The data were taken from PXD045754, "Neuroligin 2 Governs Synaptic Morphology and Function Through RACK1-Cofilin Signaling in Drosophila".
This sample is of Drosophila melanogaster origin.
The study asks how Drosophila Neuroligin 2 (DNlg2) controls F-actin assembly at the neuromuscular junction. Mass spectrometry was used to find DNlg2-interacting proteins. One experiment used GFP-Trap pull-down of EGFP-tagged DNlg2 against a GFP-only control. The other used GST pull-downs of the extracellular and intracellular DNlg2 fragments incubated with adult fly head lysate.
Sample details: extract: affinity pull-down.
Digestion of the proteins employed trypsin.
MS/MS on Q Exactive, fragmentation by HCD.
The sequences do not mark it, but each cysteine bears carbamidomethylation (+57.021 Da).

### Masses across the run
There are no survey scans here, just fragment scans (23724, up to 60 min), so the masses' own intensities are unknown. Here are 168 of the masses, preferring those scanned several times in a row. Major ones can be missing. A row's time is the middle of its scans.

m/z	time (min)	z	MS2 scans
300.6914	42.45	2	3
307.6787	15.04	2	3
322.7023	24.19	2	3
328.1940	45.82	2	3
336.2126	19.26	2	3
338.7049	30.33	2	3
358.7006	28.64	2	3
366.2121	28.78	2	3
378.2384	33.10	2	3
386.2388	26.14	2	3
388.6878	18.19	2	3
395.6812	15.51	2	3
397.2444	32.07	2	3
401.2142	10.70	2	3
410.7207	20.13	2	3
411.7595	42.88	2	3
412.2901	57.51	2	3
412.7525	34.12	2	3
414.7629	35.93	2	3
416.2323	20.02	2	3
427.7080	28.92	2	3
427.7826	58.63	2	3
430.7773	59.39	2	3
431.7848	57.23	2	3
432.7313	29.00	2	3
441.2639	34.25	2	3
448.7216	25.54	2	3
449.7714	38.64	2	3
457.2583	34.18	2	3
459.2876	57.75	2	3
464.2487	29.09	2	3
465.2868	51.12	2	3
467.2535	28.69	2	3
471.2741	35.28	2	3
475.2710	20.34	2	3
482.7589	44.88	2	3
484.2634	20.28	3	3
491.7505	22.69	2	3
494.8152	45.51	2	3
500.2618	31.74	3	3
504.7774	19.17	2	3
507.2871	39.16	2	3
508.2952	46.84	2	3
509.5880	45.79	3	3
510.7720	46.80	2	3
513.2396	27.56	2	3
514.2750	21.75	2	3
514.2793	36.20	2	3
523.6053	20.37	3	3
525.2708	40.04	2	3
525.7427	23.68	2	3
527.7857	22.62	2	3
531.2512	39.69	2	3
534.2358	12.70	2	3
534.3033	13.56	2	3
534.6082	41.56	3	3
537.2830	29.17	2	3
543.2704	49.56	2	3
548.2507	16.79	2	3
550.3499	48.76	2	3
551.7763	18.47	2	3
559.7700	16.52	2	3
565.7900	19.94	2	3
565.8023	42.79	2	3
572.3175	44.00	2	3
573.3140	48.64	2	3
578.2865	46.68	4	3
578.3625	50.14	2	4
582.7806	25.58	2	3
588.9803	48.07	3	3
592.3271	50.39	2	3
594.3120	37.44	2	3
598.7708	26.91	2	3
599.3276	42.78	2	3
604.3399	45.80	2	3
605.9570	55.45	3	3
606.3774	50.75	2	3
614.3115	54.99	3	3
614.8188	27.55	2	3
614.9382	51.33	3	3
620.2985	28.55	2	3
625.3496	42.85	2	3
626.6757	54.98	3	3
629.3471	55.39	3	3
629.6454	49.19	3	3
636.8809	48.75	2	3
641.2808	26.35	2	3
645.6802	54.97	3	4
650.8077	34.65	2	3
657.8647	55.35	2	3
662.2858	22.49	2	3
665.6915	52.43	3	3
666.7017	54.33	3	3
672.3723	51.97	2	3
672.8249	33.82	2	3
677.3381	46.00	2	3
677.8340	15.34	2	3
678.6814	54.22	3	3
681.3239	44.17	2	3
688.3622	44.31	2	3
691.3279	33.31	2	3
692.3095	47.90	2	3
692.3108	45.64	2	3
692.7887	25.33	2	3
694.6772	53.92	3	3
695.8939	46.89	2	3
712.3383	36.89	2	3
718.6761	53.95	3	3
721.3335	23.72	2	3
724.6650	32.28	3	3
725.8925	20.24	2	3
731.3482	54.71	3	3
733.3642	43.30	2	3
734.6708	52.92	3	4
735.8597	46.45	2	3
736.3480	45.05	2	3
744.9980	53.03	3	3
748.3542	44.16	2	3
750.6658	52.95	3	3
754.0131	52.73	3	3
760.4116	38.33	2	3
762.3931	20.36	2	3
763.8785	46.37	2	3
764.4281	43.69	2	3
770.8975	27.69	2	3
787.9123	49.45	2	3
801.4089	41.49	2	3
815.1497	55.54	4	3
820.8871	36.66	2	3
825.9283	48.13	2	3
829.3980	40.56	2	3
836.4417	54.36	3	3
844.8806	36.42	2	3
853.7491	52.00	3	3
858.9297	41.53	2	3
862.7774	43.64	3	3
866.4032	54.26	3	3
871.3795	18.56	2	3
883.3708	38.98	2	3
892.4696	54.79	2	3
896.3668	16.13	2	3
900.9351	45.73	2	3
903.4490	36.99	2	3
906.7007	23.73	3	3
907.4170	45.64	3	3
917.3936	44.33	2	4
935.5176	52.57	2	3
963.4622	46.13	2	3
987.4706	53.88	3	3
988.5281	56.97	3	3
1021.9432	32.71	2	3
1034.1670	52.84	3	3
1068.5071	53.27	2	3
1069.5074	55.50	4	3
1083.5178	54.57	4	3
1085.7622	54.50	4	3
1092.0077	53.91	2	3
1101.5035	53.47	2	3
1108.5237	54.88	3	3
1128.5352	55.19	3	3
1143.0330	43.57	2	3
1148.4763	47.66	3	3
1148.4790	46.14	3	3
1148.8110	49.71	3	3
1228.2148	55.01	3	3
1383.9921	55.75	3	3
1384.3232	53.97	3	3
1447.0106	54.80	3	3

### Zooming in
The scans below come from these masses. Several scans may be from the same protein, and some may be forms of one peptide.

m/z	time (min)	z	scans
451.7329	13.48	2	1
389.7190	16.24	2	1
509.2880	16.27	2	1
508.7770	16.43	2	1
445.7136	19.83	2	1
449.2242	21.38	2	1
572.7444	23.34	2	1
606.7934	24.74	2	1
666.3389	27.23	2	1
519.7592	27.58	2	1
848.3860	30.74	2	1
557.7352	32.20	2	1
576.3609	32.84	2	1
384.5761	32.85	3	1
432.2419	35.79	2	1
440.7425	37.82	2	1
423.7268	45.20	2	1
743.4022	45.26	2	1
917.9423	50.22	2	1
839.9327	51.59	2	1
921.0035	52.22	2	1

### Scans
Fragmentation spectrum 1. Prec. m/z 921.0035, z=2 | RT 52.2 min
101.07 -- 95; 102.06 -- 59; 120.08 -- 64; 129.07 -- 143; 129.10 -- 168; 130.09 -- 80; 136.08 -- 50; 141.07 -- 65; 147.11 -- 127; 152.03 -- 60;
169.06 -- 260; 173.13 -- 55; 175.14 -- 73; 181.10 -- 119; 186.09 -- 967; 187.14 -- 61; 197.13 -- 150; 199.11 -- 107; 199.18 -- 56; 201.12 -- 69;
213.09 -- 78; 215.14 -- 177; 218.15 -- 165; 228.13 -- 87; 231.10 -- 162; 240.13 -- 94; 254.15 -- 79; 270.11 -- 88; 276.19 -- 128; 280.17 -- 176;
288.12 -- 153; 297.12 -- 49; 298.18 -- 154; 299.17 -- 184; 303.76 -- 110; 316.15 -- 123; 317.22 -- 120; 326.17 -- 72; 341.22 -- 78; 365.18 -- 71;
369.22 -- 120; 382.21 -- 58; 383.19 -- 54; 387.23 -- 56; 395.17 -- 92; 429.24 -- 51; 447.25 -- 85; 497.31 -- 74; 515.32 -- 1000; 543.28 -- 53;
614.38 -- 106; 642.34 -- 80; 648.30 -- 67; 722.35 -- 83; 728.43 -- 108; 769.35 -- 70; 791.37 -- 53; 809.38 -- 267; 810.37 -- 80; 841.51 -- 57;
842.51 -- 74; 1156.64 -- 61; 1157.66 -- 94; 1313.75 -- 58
Call: GQLTEGVSDLINVPTVAK (confidence 0.99)
Protein: Ferritin heavy chain (Fer1HCH, Q7KRU8)
Labelled peaks: y5 = 515.32, b2 = 186.09, b2-NH3 = 169.06, b3 = 299.17, internal LT = 215.14, internal VPT-H2O = 280.17, y1-H2O = 129.10, y2 = 218.15, internal TE = 231.10, internal VPT = 298.18, internal TEG = 288.12, internal VP = 197.13, y1 = 147.11, internal SDL = 316.15, y3 = 317.22, internal PTVA = 369.22, internal PT-H2O = 181.10, y7 = 728.43, internal PT = 199.11, y6 = 614.38, imm. Q = 101.07, internal TEG-H2O = 270.11, internal IN = 228.13, y1-NH3 = 130.09, internal TE-H2O = 213.09, internal LIN = 341.22, y5-H2O = 497.31, y2-NH3 = 201.12, y11 = 1156.64, internal LT-CO = 187.14, imm. E = 102.06, b4-H2O = 382.21, y8 = 841.51, b4-NH3 = 383.19

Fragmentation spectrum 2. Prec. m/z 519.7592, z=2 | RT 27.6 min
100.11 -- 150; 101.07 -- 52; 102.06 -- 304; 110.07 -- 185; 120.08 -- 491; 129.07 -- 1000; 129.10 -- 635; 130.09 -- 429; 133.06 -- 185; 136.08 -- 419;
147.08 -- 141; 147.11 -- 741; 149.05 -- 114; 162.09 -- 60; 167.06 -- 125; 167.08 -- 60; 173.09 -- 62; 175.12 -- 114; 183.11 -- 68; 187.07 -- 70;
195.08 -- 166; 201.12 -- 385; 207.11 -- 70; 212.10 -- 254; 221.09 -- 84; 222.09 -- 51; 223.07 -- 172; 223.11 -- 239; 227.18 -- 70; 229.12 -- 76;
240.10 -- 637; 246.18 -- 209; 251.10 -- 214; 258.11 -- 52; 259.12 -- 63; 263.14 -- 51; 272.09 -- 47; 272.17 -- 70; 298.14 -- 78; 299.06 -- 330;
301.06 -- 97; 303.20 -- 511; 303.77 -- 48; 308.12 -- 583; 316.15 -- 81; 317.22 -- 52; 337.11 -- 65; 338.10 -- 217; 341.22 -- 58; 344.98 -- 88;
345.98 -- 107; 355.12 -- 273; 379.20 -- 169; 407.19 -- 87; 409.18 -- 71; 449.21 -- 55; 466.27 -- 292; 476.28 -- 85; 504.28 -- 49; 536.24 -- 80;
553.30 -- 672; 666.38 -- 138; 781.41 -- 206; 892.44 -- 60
Call: EQDISYGVK (confidence 0.99)
Protein: Protein Obscurin (Obsc, A8DYP0)
Labelled peaks: y1 = 147.11, y5 = 553.30, b2-H2O = 240.10, y1-H2O = 129.10, internal SYG = 308.12, y3 = 303.20, y1-NH3 = 130.09, imm. Y = 136.08, a1 = 102.06, y4 = 466.27, b3-H2O = 355.12, y2 = 246.18, y7 = 781.41, y6 = 666.38, internal SYGV = 407.19, internal DIS = 316.15, internal DIS-H2O = 298.14, y8-NH3 = 892.44, imm. Q = 101.07, b2 = 258.11

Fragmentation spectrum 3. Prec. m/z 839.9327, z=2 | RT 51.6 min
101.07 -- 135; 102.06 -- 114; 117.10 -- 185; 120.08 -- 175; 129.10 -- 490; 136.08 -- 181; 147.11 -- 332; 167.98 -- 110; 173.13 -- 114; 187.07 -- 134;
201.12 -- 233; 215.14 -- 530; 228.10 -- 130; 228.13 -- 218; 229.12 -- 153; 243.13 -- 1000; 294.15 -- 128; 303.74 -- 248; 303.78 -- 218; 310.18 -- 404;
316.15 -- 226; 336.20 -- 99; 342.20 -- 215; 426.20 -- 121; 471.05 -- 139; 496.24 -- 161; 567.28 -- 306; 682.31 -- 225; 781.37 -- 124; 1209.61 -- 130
Call: LEVQSLDLVDAGEYK (confidence 0.99)
Protein: Protein Obscurin (Obsc, A8DYP0)
Labelled peaks: b2 = 243.13, a2 = 215.14, y1-H2O = 129.10, y2 = 310.18, y1 = 147.11, y5 = 567.28, internal SL = 201.12, internal SLD = 316.15, y6 = 682.31, internal VQ = 228.13, b3 = 342.20, imm. Y = 136.08, y4 = 496.24, internal EV = 229.12, imm. Q = 101.07, internal DA = 187.07, y11 = 1209.61, y7 = 781.37, internal SL-CO = 173.13, imm. E = 102.06

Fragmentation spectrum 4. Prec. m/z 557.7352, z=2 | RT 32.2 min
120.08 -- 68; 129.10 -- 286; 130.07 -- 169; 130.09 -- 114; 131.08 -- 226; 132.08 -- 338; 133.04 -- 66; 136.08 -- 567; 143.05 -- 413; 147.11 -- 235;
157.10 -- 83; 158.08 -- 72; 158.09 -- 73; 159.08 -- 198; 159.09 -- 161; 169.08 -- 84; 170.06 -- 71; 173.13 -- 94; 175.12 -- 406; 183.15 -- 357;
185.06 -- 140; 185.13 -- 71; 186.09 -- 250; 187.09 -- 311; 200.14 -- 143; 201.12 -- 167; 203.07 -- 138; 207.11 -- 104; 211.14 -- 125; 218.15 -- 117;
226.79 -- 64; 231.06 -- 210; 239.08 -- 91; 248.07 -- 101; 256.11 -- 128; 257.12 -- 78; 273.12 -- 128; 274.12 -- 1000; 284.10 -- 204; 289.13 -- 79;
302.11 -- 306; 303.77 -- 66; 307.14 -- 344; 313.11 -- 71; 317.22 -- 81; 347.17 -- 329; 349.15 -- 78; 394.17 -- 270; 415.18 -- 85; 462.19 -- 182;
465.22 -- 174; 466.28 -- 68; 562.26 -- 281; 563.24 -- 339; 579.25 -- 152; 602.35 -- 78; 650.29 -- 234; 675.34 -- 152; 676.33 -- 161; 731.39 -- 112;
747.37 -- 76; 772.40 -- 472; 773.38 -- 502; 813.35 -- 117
Call: DWYANASCK (confidence 0.99)
Protein: Protein Obscurin (Obsc, A8DYP0)
Labelled peaks: a2 = 274.12, imm. Y = 136.08, y2 = 307.14, b2 = 302.11, y1-H2O = 129.10, y3 = 394.17, y1 = 147.11, y6 = 650.29, b2-H2O = 284.10, y4 = 465.22, imm. W = 159.09, y5 = 579.25, internal NAS = 273.12, y7 = 813.35, y1-NH3 = 130.09, y2-H2O = 289.13, internal YAN = 349.15, internal ANA = 257.12, imm. C(cam) = 133.04

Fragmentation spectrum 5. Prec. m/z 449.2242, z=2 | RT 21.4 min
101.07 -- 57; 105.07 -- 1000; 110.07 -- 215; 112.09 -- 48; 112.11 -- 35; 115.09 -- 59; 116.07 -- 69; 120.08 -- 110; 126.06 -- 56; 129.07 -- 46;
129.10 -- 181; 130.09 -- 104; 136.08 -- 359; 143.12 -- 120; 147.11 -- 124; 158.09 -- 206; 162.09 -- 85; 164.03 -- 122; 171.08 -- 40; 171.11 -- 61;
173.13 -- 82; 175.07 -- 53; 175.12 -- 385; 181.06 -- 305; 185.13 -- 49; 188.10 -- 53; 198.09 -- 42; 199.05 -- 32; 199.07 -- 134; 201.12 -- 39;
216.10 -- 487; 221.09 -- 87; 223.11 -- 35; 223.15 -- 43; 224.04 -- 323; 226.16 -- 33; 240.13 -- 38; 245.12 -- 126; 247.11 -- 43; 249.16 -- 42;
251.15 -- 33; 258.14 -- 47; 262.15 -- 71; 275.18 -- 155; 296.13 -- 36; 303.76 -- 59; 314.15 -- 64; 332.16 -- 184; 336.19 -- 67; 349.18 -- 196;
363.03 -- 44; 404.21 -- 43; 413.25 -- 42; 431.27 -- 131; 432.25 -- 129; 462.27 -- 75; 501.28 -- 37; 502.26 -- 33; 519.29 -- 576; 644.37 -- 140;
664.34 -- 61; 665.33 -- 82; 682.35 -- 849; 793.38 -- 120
Call: SQYGISSR (confidence 0.99)
Protein: Protein Obscurin (Obsc, A8DYP0)
Labelled peaks: y6 = 682.35, y5 = 519.29, b2 = 216.10, y1 = 175.12, imm. Y = 136.08, y1-NH3 = 158.09, y3 = 349.18, y3-NH3 = 332.16, b2-NH3 = 199.07, y2-NH3 = 245.12, internal GI-CO = 143.12, y7-NH3 = 793.38, internal YG = 221.09, internal IS-CO = 173.13, y4 = 462.27, y2 = 262.15, y6-H2O = 664.34, internal GI = 171.11, imm. Q = 101.07, a2 = 188.10, internal SS = 175.07, imm. R-NH3 = 112.09, internal GIS = 258.14, b2-H2O = 198.09, internal IS = 201.12, internal GIS-H2O = 240.13, y5-H2O = 501.28, y5-NH3 = 502.26

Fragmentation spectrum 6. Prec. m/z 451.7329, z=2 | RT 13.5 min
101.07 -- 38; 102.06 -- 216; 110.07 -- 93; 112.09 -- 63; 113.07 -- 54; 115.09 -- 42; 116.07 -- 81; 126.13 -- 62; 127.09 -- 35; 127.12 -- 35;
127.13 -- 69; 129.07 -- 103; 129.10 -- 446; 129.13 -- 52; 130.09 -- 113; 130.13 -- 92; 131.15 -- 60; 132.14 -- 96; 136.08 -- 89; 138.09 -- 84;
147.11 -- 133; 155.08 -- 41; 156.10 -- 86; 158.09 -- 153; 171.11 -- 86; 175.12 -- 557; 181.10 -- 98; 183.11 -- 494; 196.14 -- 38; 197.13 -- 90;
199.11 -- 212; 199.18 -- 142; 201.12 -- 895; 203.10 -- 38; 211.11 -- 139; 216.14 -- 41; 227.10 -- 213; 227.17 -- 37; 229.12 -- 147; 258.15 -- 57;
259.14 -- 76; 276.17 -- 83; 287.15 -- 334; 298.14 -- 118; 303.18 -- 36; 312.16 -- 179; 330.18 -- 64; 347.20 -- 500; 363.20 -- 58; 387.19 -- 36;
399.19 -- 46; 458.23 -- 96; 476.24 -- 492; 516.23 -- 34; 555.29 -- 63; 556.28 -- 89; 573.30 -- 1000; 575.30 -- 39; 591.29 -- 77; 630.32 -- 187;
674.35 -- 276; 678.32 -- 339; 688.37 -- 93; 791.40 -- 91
Call: EVTPEATR (confidence 0.99)
Protein: Protein Obscurin (Obsc, A8DYP0)
Labelled peaks: y5 = 573.30, a2 = 201.12, y1 = 175.12, y3 = 347.20, y4 = 476.24, y5^2 = 287.15, y6 = 674.35, a1 = 102.06, internal PE = 227.10, internal TP = 199.11, b3-H2O = 312.16, y1-NH3 = 158.09, b2 = 229.12, b2-H2O = 211.11, internal PEA = 298.14, internal TP-H2O = 181.10, y4-H2O = 458.23, y5-NH3 = 556.28, internal TP-CO = 171.11, y2 = 276.17, y2-NH3 = 259.14, y3-NH3 = 330.18, imm. R-NH3 = 112.09, y5-H2O = 555.29, internal TPEA = 399.19

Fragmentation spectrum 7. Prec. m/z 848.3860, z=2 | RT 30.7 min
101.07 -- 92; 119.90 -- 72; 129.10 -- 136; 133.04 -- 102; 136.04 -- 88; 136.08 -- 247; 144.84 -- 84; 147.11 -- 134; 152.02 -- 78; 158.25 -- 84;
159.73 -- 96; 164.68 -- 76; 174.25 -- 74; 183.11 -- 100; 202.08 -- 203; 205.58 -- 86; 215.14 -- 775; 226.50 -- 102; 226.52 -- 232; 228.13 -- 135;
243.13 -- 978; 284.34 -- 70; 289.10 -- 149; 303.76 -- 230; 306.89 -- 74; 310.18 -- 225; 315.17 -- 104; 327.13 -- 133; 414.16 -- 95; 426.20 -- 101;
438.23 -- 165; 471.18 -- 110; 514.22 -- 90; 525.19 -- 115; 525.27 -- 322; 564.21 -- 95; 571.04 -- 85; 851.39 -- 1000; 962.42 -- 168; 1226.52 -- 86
Call: LEINSCQPNDSGAYK (confidence 0.99)
Protein: Protein Obscurin (Obsc, A8DYP0)
Labelled peaks: y8 = 851.39, b2 = 243.13, a2 = 215.14, y5 = 525.27, imm. Y = 136.08, y2 = 310.18, internal NS = 202.08, y9-NH3 = 962.42, y4 = 438.23, internal CQ = 289.10, y1-H2O = 129.10, internal IN = 228.13, y1 = 147.11, internal PND = 327.13, internal PNDSG = 471.18, internal INS = 315.17, imm. C(cam) = 133.04, y8^2 = 426.20, imm. Q = 101.07

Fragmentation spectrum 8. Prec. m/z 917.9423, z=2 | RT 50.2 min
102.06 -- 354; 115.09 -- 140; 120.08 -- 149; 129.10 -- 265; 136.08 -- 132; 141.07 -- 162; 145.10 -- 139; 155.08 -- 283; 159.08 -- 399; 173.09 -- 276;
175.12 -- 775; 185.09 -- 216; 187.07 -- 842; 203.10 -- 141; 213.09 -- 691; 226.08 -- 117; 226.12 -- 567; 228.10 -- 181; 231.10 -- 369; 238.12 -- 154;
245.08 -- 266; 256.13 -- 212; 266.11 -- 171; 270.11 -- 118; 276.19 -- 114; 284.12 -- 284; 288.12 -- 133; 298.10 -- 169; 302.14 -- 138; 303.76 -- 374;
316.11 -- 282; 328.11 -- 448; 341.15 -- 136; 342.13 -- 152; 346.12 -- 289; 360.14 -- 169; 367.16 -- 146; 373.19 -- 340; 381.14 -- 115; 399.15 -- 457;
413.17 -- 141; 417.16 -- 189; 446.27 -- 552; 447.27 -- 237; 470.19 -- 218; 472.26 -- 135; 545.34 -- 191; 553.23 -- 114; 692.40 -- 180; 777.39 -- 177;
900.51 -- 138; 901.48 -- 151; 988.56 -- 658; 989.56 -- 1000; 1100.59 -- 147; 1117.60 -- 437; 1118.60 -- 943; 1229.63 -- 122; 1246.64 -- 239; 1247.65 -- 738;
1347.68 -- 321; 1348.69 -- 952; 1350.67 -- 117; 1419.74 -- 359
Call: ADETATEEAPQFVSALR (confidence 0.99)
Protein: Protein Obscurin (Obsc, A8DYP0)
Labelled peaks: b2 = 187.07, y1 = 175.12, y9 = 988.56, y4 = 446.27, b4-H2O = 399.15, internal DET-H2O = 328.11, y10 = 1117.60, a2 = 159.08, imm. E = 102.06, internal PQF = 373.19, y12 = 1347.68, internal DET = 346.12, internal ETA-H2O = 284.12, b3 = 316.11, y11 = 1246.64, b5-H2O = 470.19, y5 = 545.34, b4 = 417.16, y6 = 692.40, b3-H2O = 298.10, internal TEE = 360.14, internal TEE-H2O = 342.13, imm. F = 120.08, internal ETA = 302.14, internal PQFV = 472.26, a3 = 288.12

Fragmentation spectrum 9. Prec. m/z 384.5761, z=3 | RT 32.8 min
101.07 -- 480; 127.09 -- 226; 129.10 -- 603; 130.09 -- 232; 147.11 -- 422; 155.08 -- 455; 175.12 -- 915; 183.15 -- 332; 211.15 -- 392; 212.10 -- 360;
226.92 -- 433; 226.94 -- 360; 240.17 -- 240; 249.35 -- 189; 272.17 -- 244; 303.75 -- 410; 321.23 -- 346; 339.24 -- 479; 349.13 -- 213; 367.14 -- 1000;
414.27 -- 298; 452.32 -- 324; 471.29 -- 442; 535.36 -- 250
Call: KPILTQGPGLK (confidence 0.99)
Protein: Protein Obscurin (Obsc, A8DYP0)
Labelled peaks: y1-H2O = 129.10, imm. Q = 101.07, b3 = 339.24, y5 = 471.29, y1 = 147.11, internal GPG = 212.10, b3-H2O = 321.23, b4 = 452.32, y4 = 414.27, b5-H2O = 535.36, y1-NH3 = 130.09

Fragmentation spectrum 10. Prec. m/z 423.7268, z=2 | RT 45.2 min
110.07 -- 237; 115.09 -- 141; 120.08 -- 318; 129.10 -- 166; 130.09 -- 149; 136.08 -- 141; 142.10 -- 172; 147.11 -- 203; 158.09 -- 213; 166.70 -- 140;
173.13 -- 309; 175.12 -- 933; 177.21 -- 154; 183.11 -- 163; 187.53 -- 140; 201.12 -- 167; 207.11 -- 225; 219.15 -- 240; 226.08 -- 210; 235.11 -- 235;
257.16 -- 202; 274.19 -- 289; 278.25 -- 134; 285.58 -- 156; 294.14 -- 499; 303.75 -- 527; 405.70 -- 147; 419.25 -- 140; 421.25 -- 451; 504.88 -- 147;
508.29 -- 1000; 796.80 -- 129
Call: (pyro)-QNISFVR (confidence 0.99)
Protein: Protein Obscurin (Obsc, A8DYP0)
Labelled peaks: y4 = 508.29, y1 = 175.12, y3 = 421.25, imm. F = 120.08, internal IS-CO = 173.13, y2 = 274.19, internal SF = 235.11, internal SF-CO = 207.11, y1-NH3 = 158.09, b2 = 226.08, y2-NH3 = 257.16, internal IS = 201.12, internal IS-H2O = 183.11

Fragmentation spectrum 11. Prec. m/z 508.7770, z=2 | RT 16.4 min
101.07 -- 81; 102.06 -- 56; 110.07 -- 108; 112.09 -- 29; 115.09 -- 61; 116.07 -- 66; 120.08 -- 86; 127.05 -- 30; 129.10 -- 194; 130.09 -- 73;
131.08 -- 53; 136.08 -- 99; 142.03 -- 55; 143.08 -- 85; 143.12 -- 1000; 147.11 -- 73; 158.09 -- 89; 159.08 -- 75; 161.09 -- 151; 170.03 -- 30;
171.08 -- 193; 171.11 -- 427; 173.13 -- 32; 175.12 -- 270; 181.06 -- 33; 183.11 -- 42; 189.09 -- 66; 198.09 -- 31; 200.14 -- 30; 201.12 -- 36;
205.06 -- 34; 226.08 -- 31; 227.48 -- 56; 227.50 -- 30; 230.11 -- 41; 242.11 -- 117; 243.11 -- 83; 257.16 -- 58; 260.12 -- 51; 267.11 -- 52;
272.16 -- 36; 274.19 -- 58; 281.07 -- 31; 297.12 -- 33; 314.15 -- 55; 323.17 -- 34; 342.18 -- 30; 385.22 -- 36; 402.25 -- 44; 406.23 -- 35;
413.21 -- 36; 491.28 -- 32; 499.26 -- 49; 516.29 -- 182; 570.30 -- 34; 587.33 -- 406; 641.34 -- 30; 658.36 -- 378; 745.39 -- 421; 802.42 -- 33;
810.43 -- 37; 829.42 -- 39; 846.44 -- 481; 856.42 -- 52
Call: AVTSAANQVR (confidence 0.99)
Protein: hydroxymethylglutaryl-CoA lyase (Hmgcl, Q9VM58)
Labelled peaks: a2 = 143.12, y8 = 846.44, b2 = 171.11, y7 = 745.39, y5 = 587.33, y6 = 658.36, y1 = 175.12, internal TS-H2O = 171.08, y4 = 516.29, internal TS-CO = 161.09, internal TSA-H2O = 242.11, y1-NH3 = 158.09, internal AA = 143.08, internal NQ = 243.11, imm. Q = 101.07, internal SA = 159.08, internal TS = 189.09, internal AA-CO = 115.09, y2 = 274.19, y2-NH3 = 257.16, internal ANQ = 314.15, internal SA-CO = 131.08, internal TSA = 260.12, y4-NH3 = 499.26, y3 = 402.25, internal VT-H2O = 183.11, internal SAA = 230.11, y8-NH3 = 829.42, internal ANQV = 413.21, internal VT = 201.12, b3 = 272.16, y3-NH3 = 385.22, y5-NH3 = 570.30, internal VT-CO = 173.13, y6-NH3 = 641.34, imm. R-NH3 = 112.09

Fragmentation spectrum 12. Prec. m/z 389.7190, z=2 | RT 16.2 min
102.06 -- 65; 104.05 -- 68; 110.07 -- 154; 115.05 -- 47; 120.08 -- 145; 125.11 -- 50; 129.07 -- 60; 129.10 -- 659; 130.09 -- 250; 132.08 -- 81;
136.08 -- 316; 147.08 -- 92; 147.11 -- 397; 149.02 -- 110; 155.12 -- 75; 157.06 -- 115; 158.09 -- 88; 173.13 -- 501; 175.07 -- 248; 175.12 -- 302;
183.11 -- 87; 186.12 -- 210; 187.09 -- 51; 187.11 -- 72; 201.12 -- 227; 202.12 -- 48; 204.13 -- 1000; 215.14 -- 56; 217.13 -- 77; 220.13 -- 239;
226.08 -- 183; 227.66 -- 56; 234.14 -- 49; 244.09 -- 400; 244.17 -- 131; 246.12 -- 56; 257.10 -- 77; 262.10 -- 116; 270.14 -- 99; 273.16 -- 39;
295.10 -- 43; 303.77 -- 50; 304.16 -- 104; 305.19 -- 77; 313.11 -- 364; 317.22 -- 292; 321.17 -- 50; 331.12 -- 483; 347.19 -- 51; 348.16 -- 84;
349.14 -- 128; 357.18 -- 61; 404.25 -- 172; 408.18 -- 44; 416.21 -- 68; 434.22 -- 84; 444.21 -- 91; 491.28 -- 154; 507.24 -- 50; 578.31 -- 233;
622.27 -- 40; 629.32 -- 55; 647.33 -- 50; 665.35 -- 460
Call: ISSSSIGK (confidence 0.99)
Protein: Protein Obscurin (Obsc, A8DYP0)
Labelled peaks: y2 = 204.13, y1-H2O = 129.10, a2 = 173.13, y7 = 665.35, internal SSS-H2O = 244.09, y1 = 147.11, y3 = 317.22, y1-NH3 = 130.09, y6 = 578.31, b2 = 201.12, y2-H2O = 186.12, y4 = 404.25, y5 = 491.28, internal SSSS = 349.14, internal SSS = 262.10, b3-H2O = 270.14, b5-H2O = 444.21, b2-H2O = 183.11, y2-NH3 = 187.11, b4-H2O = 357.18, y7-H2O = 647.33

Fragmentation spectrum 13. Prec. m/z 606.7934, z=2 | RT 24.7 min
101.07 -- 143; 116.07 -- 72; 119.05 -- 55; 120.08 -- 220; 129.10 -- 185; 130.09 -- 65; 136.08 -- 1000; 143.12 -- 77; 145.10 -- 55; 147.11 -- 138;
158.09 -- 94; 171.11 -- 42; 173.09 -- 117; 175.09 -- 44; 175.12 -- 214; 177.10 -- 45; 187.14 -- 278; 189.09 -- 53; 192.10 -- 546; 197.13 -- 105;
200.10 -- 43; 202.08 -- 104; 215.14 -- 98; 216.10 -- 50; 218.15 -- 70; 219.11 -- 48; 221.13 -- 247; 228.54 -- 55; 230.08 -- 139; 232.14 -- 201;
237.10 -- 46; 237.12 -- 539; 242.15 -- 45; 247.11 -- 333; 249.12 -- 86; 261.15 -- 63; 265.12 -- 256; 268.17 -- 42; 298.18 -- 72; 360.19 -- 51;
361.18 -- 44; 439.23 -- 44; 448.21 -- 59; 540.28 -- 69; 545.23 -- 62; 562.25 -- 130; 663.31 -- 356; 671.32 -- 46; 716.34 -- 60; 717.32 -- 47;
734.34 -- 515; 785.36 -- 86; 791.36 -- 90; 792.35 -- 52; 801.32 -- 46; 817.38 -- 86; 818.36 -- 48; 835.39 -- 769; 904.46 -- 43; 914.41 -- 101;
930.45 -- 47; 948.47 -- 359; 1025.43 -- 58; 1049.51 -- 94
Call: YTITATNSEGR (confidence 0.90)
Protein: Protein Obscurin (Obsc, A8DYP0)
Labelled peaks: imm. Y = 136.08, y8 = 835.39, a2 = 237.12, y7 = 734.34, y9 = 948.47, y6 = 663.31, b2-H2O = 247.11, internal TI-CO = 187.14, b2 = 265.12, y1 = 175.12, y2 = 232.14, y5 = 562.25, internal TA = 173.09, internal TI-H2O = 197.13, internal NS = 202.08, internal TI = 215.14, y1-NH3 = 158.09, y8-H2O = 817.38, y5-NH3 = 545.23, y7-H2O = 716.34, y4 = 448.21, internal TA-CO = 145.10, b3-H2O = 360.19, internal TN = 216.10, y8-NH3 = 818.36, y7-NH3 = 717.32, y3 = 361.18

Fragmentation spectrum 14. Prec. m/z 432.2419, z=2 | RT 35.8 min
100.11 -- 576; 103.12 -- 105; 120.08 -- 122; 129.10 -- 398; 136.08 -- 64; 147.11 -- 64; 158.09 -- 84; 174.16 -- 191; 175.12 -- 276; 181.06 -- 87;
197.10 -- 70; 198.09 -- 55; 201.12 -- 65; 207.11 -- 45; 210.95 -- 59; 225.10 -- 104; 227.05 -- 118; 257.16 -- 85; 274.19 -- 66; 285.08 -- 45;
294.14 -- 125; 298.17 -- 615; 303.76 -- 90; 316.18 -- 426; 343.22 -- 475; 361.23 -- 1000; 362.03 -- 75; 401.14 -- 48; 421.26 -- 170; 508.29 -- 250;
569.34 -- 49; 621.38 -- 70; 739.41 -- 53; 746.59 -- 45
Relative to scan 10, this peptide measures about 17.03 Da heavier. The peaks in common include scan 10's y1, y2, y3 and y4.
Call: QNISFVR (confidence 0.99)
Protein: Protein Obscurin (Obsc, A8DYP0)
Labelled peaks: y1 = 175.12, y4 = 508.29, y3 = 421.26, imm. F = 120.08, b2-H2O = 225.10, y2-NH3 = 257.16, y1-NH3 = 158.09, y5 = 621.38, y2 = 274.19

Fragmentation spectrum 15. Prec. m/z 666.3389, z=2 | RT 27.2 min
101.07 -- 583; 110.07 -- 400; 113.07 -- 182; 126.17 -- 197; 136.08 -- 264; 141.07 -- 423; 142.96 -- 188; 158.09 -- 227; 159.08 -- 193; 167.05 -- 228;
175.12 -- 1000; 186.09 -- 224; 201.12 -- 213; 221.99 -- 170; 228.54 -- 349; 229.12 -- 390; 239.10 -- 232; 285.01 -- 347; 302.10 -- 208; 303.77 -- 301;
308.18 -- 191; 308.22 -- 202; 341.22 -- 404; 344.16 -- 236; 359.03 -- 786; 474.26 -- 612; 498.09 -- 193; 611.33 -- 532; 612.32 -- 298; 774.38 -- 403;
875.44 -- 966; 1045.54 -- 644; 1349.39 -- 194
Call: GTQGITYHAVER (confidence 0.99)
Protein: Protein Obscurin (Obsc, A8DYP0)
Labelled peaks: y1 = 175.12, y7 = 875.44, y9 = 1045.54, y4 = 474.26, imm. Q = 101.07, y5 = 611.33, b2-H2O = 141.07, y6 = 774.38, imm. H = 110.07, internal VE = 229.12, imm. Y = 136.08, b4 = 344.16, y1-NH3 = 158.09, internal QG = 186.09, internal VE-CO = 201.12, b2 = 159.08

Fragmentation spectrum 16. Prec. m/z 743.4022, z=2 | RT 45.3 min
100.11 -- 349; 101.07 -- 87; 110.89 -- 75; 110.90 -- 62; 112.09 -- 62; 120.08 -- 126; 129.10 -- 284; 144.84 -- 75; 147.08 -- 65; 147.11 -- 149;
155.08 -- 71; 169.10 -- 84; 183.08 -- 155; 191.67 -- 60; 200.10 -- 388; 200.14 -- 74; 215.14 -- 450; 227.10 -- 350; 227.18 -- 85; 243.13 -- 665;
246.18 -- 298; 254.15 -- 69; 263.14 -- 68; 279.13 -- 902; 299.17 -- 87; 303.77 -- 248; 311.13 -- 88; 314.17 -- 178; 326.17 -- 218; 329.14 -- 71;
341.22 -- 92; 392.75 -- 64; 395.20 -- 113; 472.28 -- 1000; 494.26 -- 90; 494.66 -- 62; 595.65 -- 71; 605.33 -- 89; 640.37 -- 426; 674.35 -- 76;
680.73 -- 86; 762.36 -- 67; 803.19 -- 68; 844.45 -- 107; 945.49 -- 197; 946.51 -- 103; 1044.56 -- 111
Call: LEAQVTGFPAPEVK (confidence 0.99)
Protein: Protein Obscurin (Obsc, A8DYP0)
Labelled peaks: y4 = 472.28, b2 = 243.13, a2 = 215.14, y6 = 640.37, internal AQ = 200.10, internal PE = 227.10, y2 = 246.18, y1-H2O = 129.10, internal PEV = 326.17, b3 = 314.17, y1 = 147.11, imm. F = 120.08, internal PAPE = 395.20, y8 = 844.45, internal PAPEV = 494.26, internal EAQ-H2O = 311.13, imm. Q = 101.07, internal AQV = 299.17, internal PA = 169.10, internal EAQ = 329.14

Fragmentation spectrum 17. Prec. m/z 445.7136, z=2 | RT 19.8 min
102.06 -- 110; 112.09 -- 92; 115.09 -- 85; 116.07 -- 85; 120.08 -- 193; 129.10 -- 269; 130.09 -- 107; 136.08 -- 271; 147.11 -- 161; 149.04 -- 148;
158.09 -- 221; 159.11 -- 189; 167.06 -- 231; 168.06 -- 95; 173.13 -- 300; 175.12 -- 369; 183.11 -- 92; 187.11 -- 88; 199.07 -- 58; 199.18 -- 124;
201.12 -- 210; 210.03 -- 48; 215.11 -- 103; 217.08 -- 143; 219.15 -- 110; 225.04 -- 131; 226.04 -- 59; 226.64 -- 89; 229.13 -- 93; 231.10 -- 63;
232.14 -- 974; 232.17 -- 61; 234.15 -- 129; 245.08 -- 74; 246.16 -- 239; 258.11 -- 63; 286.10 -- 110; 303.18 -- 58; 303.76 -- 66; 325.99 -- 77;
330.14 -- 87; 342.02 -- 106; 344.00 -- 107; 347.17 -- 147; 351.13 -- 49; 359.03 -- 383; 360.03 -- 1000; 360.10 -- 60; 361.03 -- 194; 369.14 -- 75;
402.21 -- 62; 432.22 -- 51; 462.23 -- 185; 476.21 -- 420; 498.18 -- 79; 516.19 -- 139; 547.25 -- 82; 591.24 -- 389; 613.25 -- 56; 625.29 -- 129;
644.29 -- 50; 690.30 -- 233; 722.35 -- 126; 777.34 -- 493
Call: ISVDEDGR (confidence 0.99)
Protein: Protein Obscurin (Obsc, A8DYP0)
Labelled peaks: y2 = 232.14, y7 = 777.34, y4 = 476.21, y5 = 591.24, y1 = 175.12, a2 = 173.13, y6 = 690.30, y1-NH3 = 158.09, b2 = 201.12, y3 = 347.17, imm. E = 102.06, y2-NH3 = 215.11, imm. R-NH3 = 112.09, b2-H2O = 183.11, y3-NH3 = 330.14, internal DED = 360.10

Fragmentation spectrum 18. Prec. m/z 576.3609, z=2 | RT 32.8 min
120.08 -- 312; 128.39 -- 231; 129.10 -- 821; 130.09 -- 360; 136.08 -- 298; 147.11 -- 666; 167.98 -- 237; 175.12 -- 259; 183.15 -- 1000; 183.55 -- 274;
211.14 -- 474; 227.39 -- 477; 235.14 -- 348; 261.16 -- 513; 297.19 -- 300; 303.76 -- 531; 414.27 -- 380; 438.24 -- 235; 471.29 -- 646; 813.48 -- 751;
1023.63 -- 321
Same neutral mass as scan 9, in a different charge state and at about the same time. Shared peaks include scan 9's y1, y4 and y5.
Call: KPILTQGPGLK (confidence 0.99)
Protein: Protein Obscurin (Obsc, A8DYP0)
Labelled peaks: y1-H2O = 129.10, y8 = 813.48, y1 = 147.11, y5 = 471.29, y4 = 414.27, y1-NH3 = 130.09, y10 = 1023.63

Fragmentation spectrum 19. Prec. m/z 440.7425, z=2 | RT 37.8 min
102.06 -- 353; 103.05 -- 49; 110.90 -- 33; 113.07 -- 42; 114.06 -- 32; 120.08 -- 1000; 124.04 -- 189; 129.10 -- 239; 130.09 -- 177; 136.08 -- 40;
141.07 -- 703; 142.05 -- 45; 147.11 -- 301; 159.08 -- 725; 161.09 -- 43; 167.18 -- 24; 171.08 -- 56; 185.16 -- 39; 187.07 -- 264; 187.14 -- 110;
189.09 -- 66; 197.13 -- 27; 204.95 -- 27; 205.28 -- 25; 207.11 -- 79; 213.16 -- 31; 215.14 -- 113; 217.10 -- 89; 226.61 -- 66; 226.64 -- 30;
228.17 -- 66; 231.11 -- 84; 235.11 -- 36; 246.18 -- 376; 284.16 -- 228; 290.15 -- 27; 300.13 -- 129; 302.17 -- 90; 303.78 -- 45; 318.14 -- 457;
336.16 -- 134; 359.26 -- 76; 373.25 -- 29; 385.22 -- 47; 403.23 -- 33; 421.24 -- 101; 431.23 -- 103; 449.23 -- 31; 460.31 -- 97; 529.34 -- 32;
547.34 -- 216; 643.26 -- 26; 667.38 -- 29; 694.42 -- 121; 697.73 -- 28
Call: GEFSTIVK (confidence 0.99)
Protein: Protein Obscurin (Obsc, A8DYP0)
Labelled peaks: imm. F = 120.08, a2 = 159.08, internal FST-H2O = 318.14, y2 = 246.18, imm. E = 102.06, y1 = 147.11, b2 = 187.07, y1-H2O = 129.10, internal STI-H2O = 284.16, y5 = 547.34, y1-NH3 = 130.09, internal FST = 336.16, y6 = 694.42, internal TI = 215.14, internal TI-CO = 187.14, y4 = 460.31, internal STI = 302.17, internal FS-H2O = 217.10, internal FS-CO = 207.11, y3 = 359.26, y2-H2O = 228.17, internal ST = 189.09, internal ST-H2O = 171.08, internal ST-CO = 161.09, internal IV-CO = 185.16, internal FS = 235.11, y7-H2O^2 = 403.23, y5-H2O = 529.34, internal IV = 213.16, internal TI-H2O = 197.13

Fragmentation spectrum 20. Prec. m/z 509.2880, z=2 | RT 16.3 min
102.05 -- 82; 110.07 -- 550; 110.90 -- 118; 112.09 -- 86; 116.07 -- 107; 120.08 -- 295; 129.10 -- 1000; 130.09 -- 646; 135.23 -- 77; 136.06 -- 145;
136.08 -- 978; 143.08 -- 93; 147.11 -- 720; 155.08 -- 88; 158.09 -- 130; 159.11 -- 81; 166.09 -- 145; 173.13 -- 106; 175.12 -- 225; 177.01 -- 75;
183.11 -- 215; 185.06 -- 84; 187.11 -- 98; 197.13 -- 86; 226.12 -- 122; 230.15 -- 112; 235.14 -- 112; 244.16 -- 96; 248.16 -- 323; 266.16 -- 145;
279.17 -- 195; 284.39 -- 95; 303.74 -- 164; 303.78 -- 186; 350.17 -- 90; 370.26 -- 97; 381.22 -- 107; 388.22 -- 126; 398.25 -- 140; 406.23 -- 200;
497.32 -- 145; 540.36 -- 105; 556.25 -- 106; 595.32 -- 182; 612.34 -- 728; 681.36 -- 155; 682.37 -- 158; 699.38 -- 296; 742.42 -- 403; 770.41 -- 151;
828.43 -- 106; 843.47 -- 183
Call: RGAIVDSATK (confidence 0.99)
Protein: Ankyrin 2, isoform U (Ank2, M9MRX4)
Labelled peaks: y1-H2O = 129.10, b6 = 612.34, y1 = 147.11, y1-NH3 = 130.09, a8 = 742.42, y2 = 248.16, b7 = 699.38, y4 = 406.23, b6-NH3 = 595.32, b7-H2O = 681.36, b8 = 770.41, b5 = 497.32, b4 = 398.25, y4-H2O = 388.22, y2-H2O = 230.15, b4-NH3 = 381.22, a4 = 370.26, imm. R-NH3 = 112.09

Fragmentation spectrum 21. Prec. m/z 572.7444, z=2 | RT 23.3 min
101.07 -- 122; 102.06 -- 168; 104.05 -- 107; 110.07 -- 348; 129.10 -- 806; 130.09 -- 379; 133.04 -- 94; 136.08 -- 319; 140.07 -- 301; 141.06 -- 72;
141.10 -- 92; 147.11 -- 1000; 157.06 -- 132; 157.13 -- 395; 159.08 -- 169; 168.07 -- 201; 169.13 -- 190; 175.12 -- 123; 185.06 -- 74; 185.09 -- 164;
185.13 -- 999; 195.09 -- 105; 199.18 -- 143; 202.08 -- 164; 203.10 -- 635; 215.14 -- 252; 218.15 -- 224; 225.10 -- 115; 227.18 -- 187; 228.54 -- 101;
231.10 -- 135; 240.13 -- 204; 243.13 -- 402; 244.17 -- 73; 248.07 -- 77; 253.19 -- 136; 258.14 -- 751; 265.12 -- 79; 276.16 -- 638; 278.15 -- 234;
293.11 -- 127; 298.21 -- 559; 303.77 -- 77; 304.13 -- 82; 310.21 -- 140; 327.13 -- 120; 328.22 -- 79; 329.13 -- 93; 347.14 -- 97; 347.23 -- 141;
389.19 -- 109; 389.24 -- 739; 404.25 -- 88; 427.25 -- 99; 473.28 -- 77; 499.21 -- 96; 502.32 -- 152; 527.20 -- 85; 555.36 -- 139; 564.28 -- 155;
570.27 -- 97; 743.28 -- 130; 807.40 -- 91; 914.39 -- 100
Call: TEDAGTYEMK (confidence 0.90)
Protein: Protein Obscurin (Obsc, A8DYP0)
Labelled peaks: y1 = 147.11, y1-H2O = 129.10, a2 = 203.10, y1-NH3 = 130.09, imm. Y = 136.08, y2 = 278.15, imm. E = 102.06, b2 = 231.10, y3-H2O = 389.19, imm. M = 104.05, y8 = 914.39, y4 = 570.27

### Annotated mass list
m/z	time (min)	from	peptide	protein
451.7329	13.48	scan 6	EVTPEATR	Obsc
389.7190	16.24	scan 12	ISSSSIGK	Obsc
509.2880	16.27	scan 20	RGAIVDSATK	Ank2
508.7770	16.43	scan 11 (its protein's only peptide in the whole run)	AVTSAANQVR	Hmgcl (rests on one peptide)
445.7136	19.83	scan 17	ISVDEDGR	Obsc
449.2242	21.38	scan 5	SQYGISSR	Obsc
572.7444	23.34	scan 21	TEDAGTYEMK	Obsc
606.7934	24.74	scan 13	YTITATNSEGR	Obsc
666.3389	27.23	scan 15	GTQGITYHAVER	Obsc
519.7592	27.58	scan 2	EQDISYGVK	Obsc
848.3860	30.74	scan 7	LEINSCQPNDSGAYK	Obsc
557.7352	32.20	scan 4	DWYANASCK	Obsc
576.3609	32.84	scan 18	KPILTQGPGLK	Obsc
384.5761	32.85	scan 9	KPILTQGPGLK	Obsc
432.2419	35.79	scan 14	QNISFVR	Obsc
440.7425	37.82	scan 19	GEFSTIVK	Obsc
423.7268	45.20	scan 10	(pyro)-QNISFVR	Obsc
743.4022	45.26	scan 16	LEAQVTGFPAPEVK	Obsc
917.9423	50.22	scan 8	ADETATEEAPQFVSALR	Obsc
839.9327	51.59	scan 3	LEVQSLDLVDAGEYK	Obsc
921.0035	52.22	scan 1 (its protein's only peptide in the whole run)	GQLTEGVSDLINVPTVAK	Fer1HCH (rests on one peptide)

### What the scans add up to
- Scans 2, 3, 4, 5, 6, 7, 8, 9, 10, 12, 13, 14, 15, 16, 17, 18, 19 and 21: 16 peptides of Protein Obscurin (Obsc, A8DYP0). These scans cover residues 944-951, 1454-1461, 1761-1770, 1873-1887, 1913-1923, 2089-2099, 2279-2293, 2337-2350, 2510-2526, 2978-2986, 3195-3206, 3468-3476, 3702-3709, 3906-3913, 4104-4110 and 4119-4126 of its 4218 residues.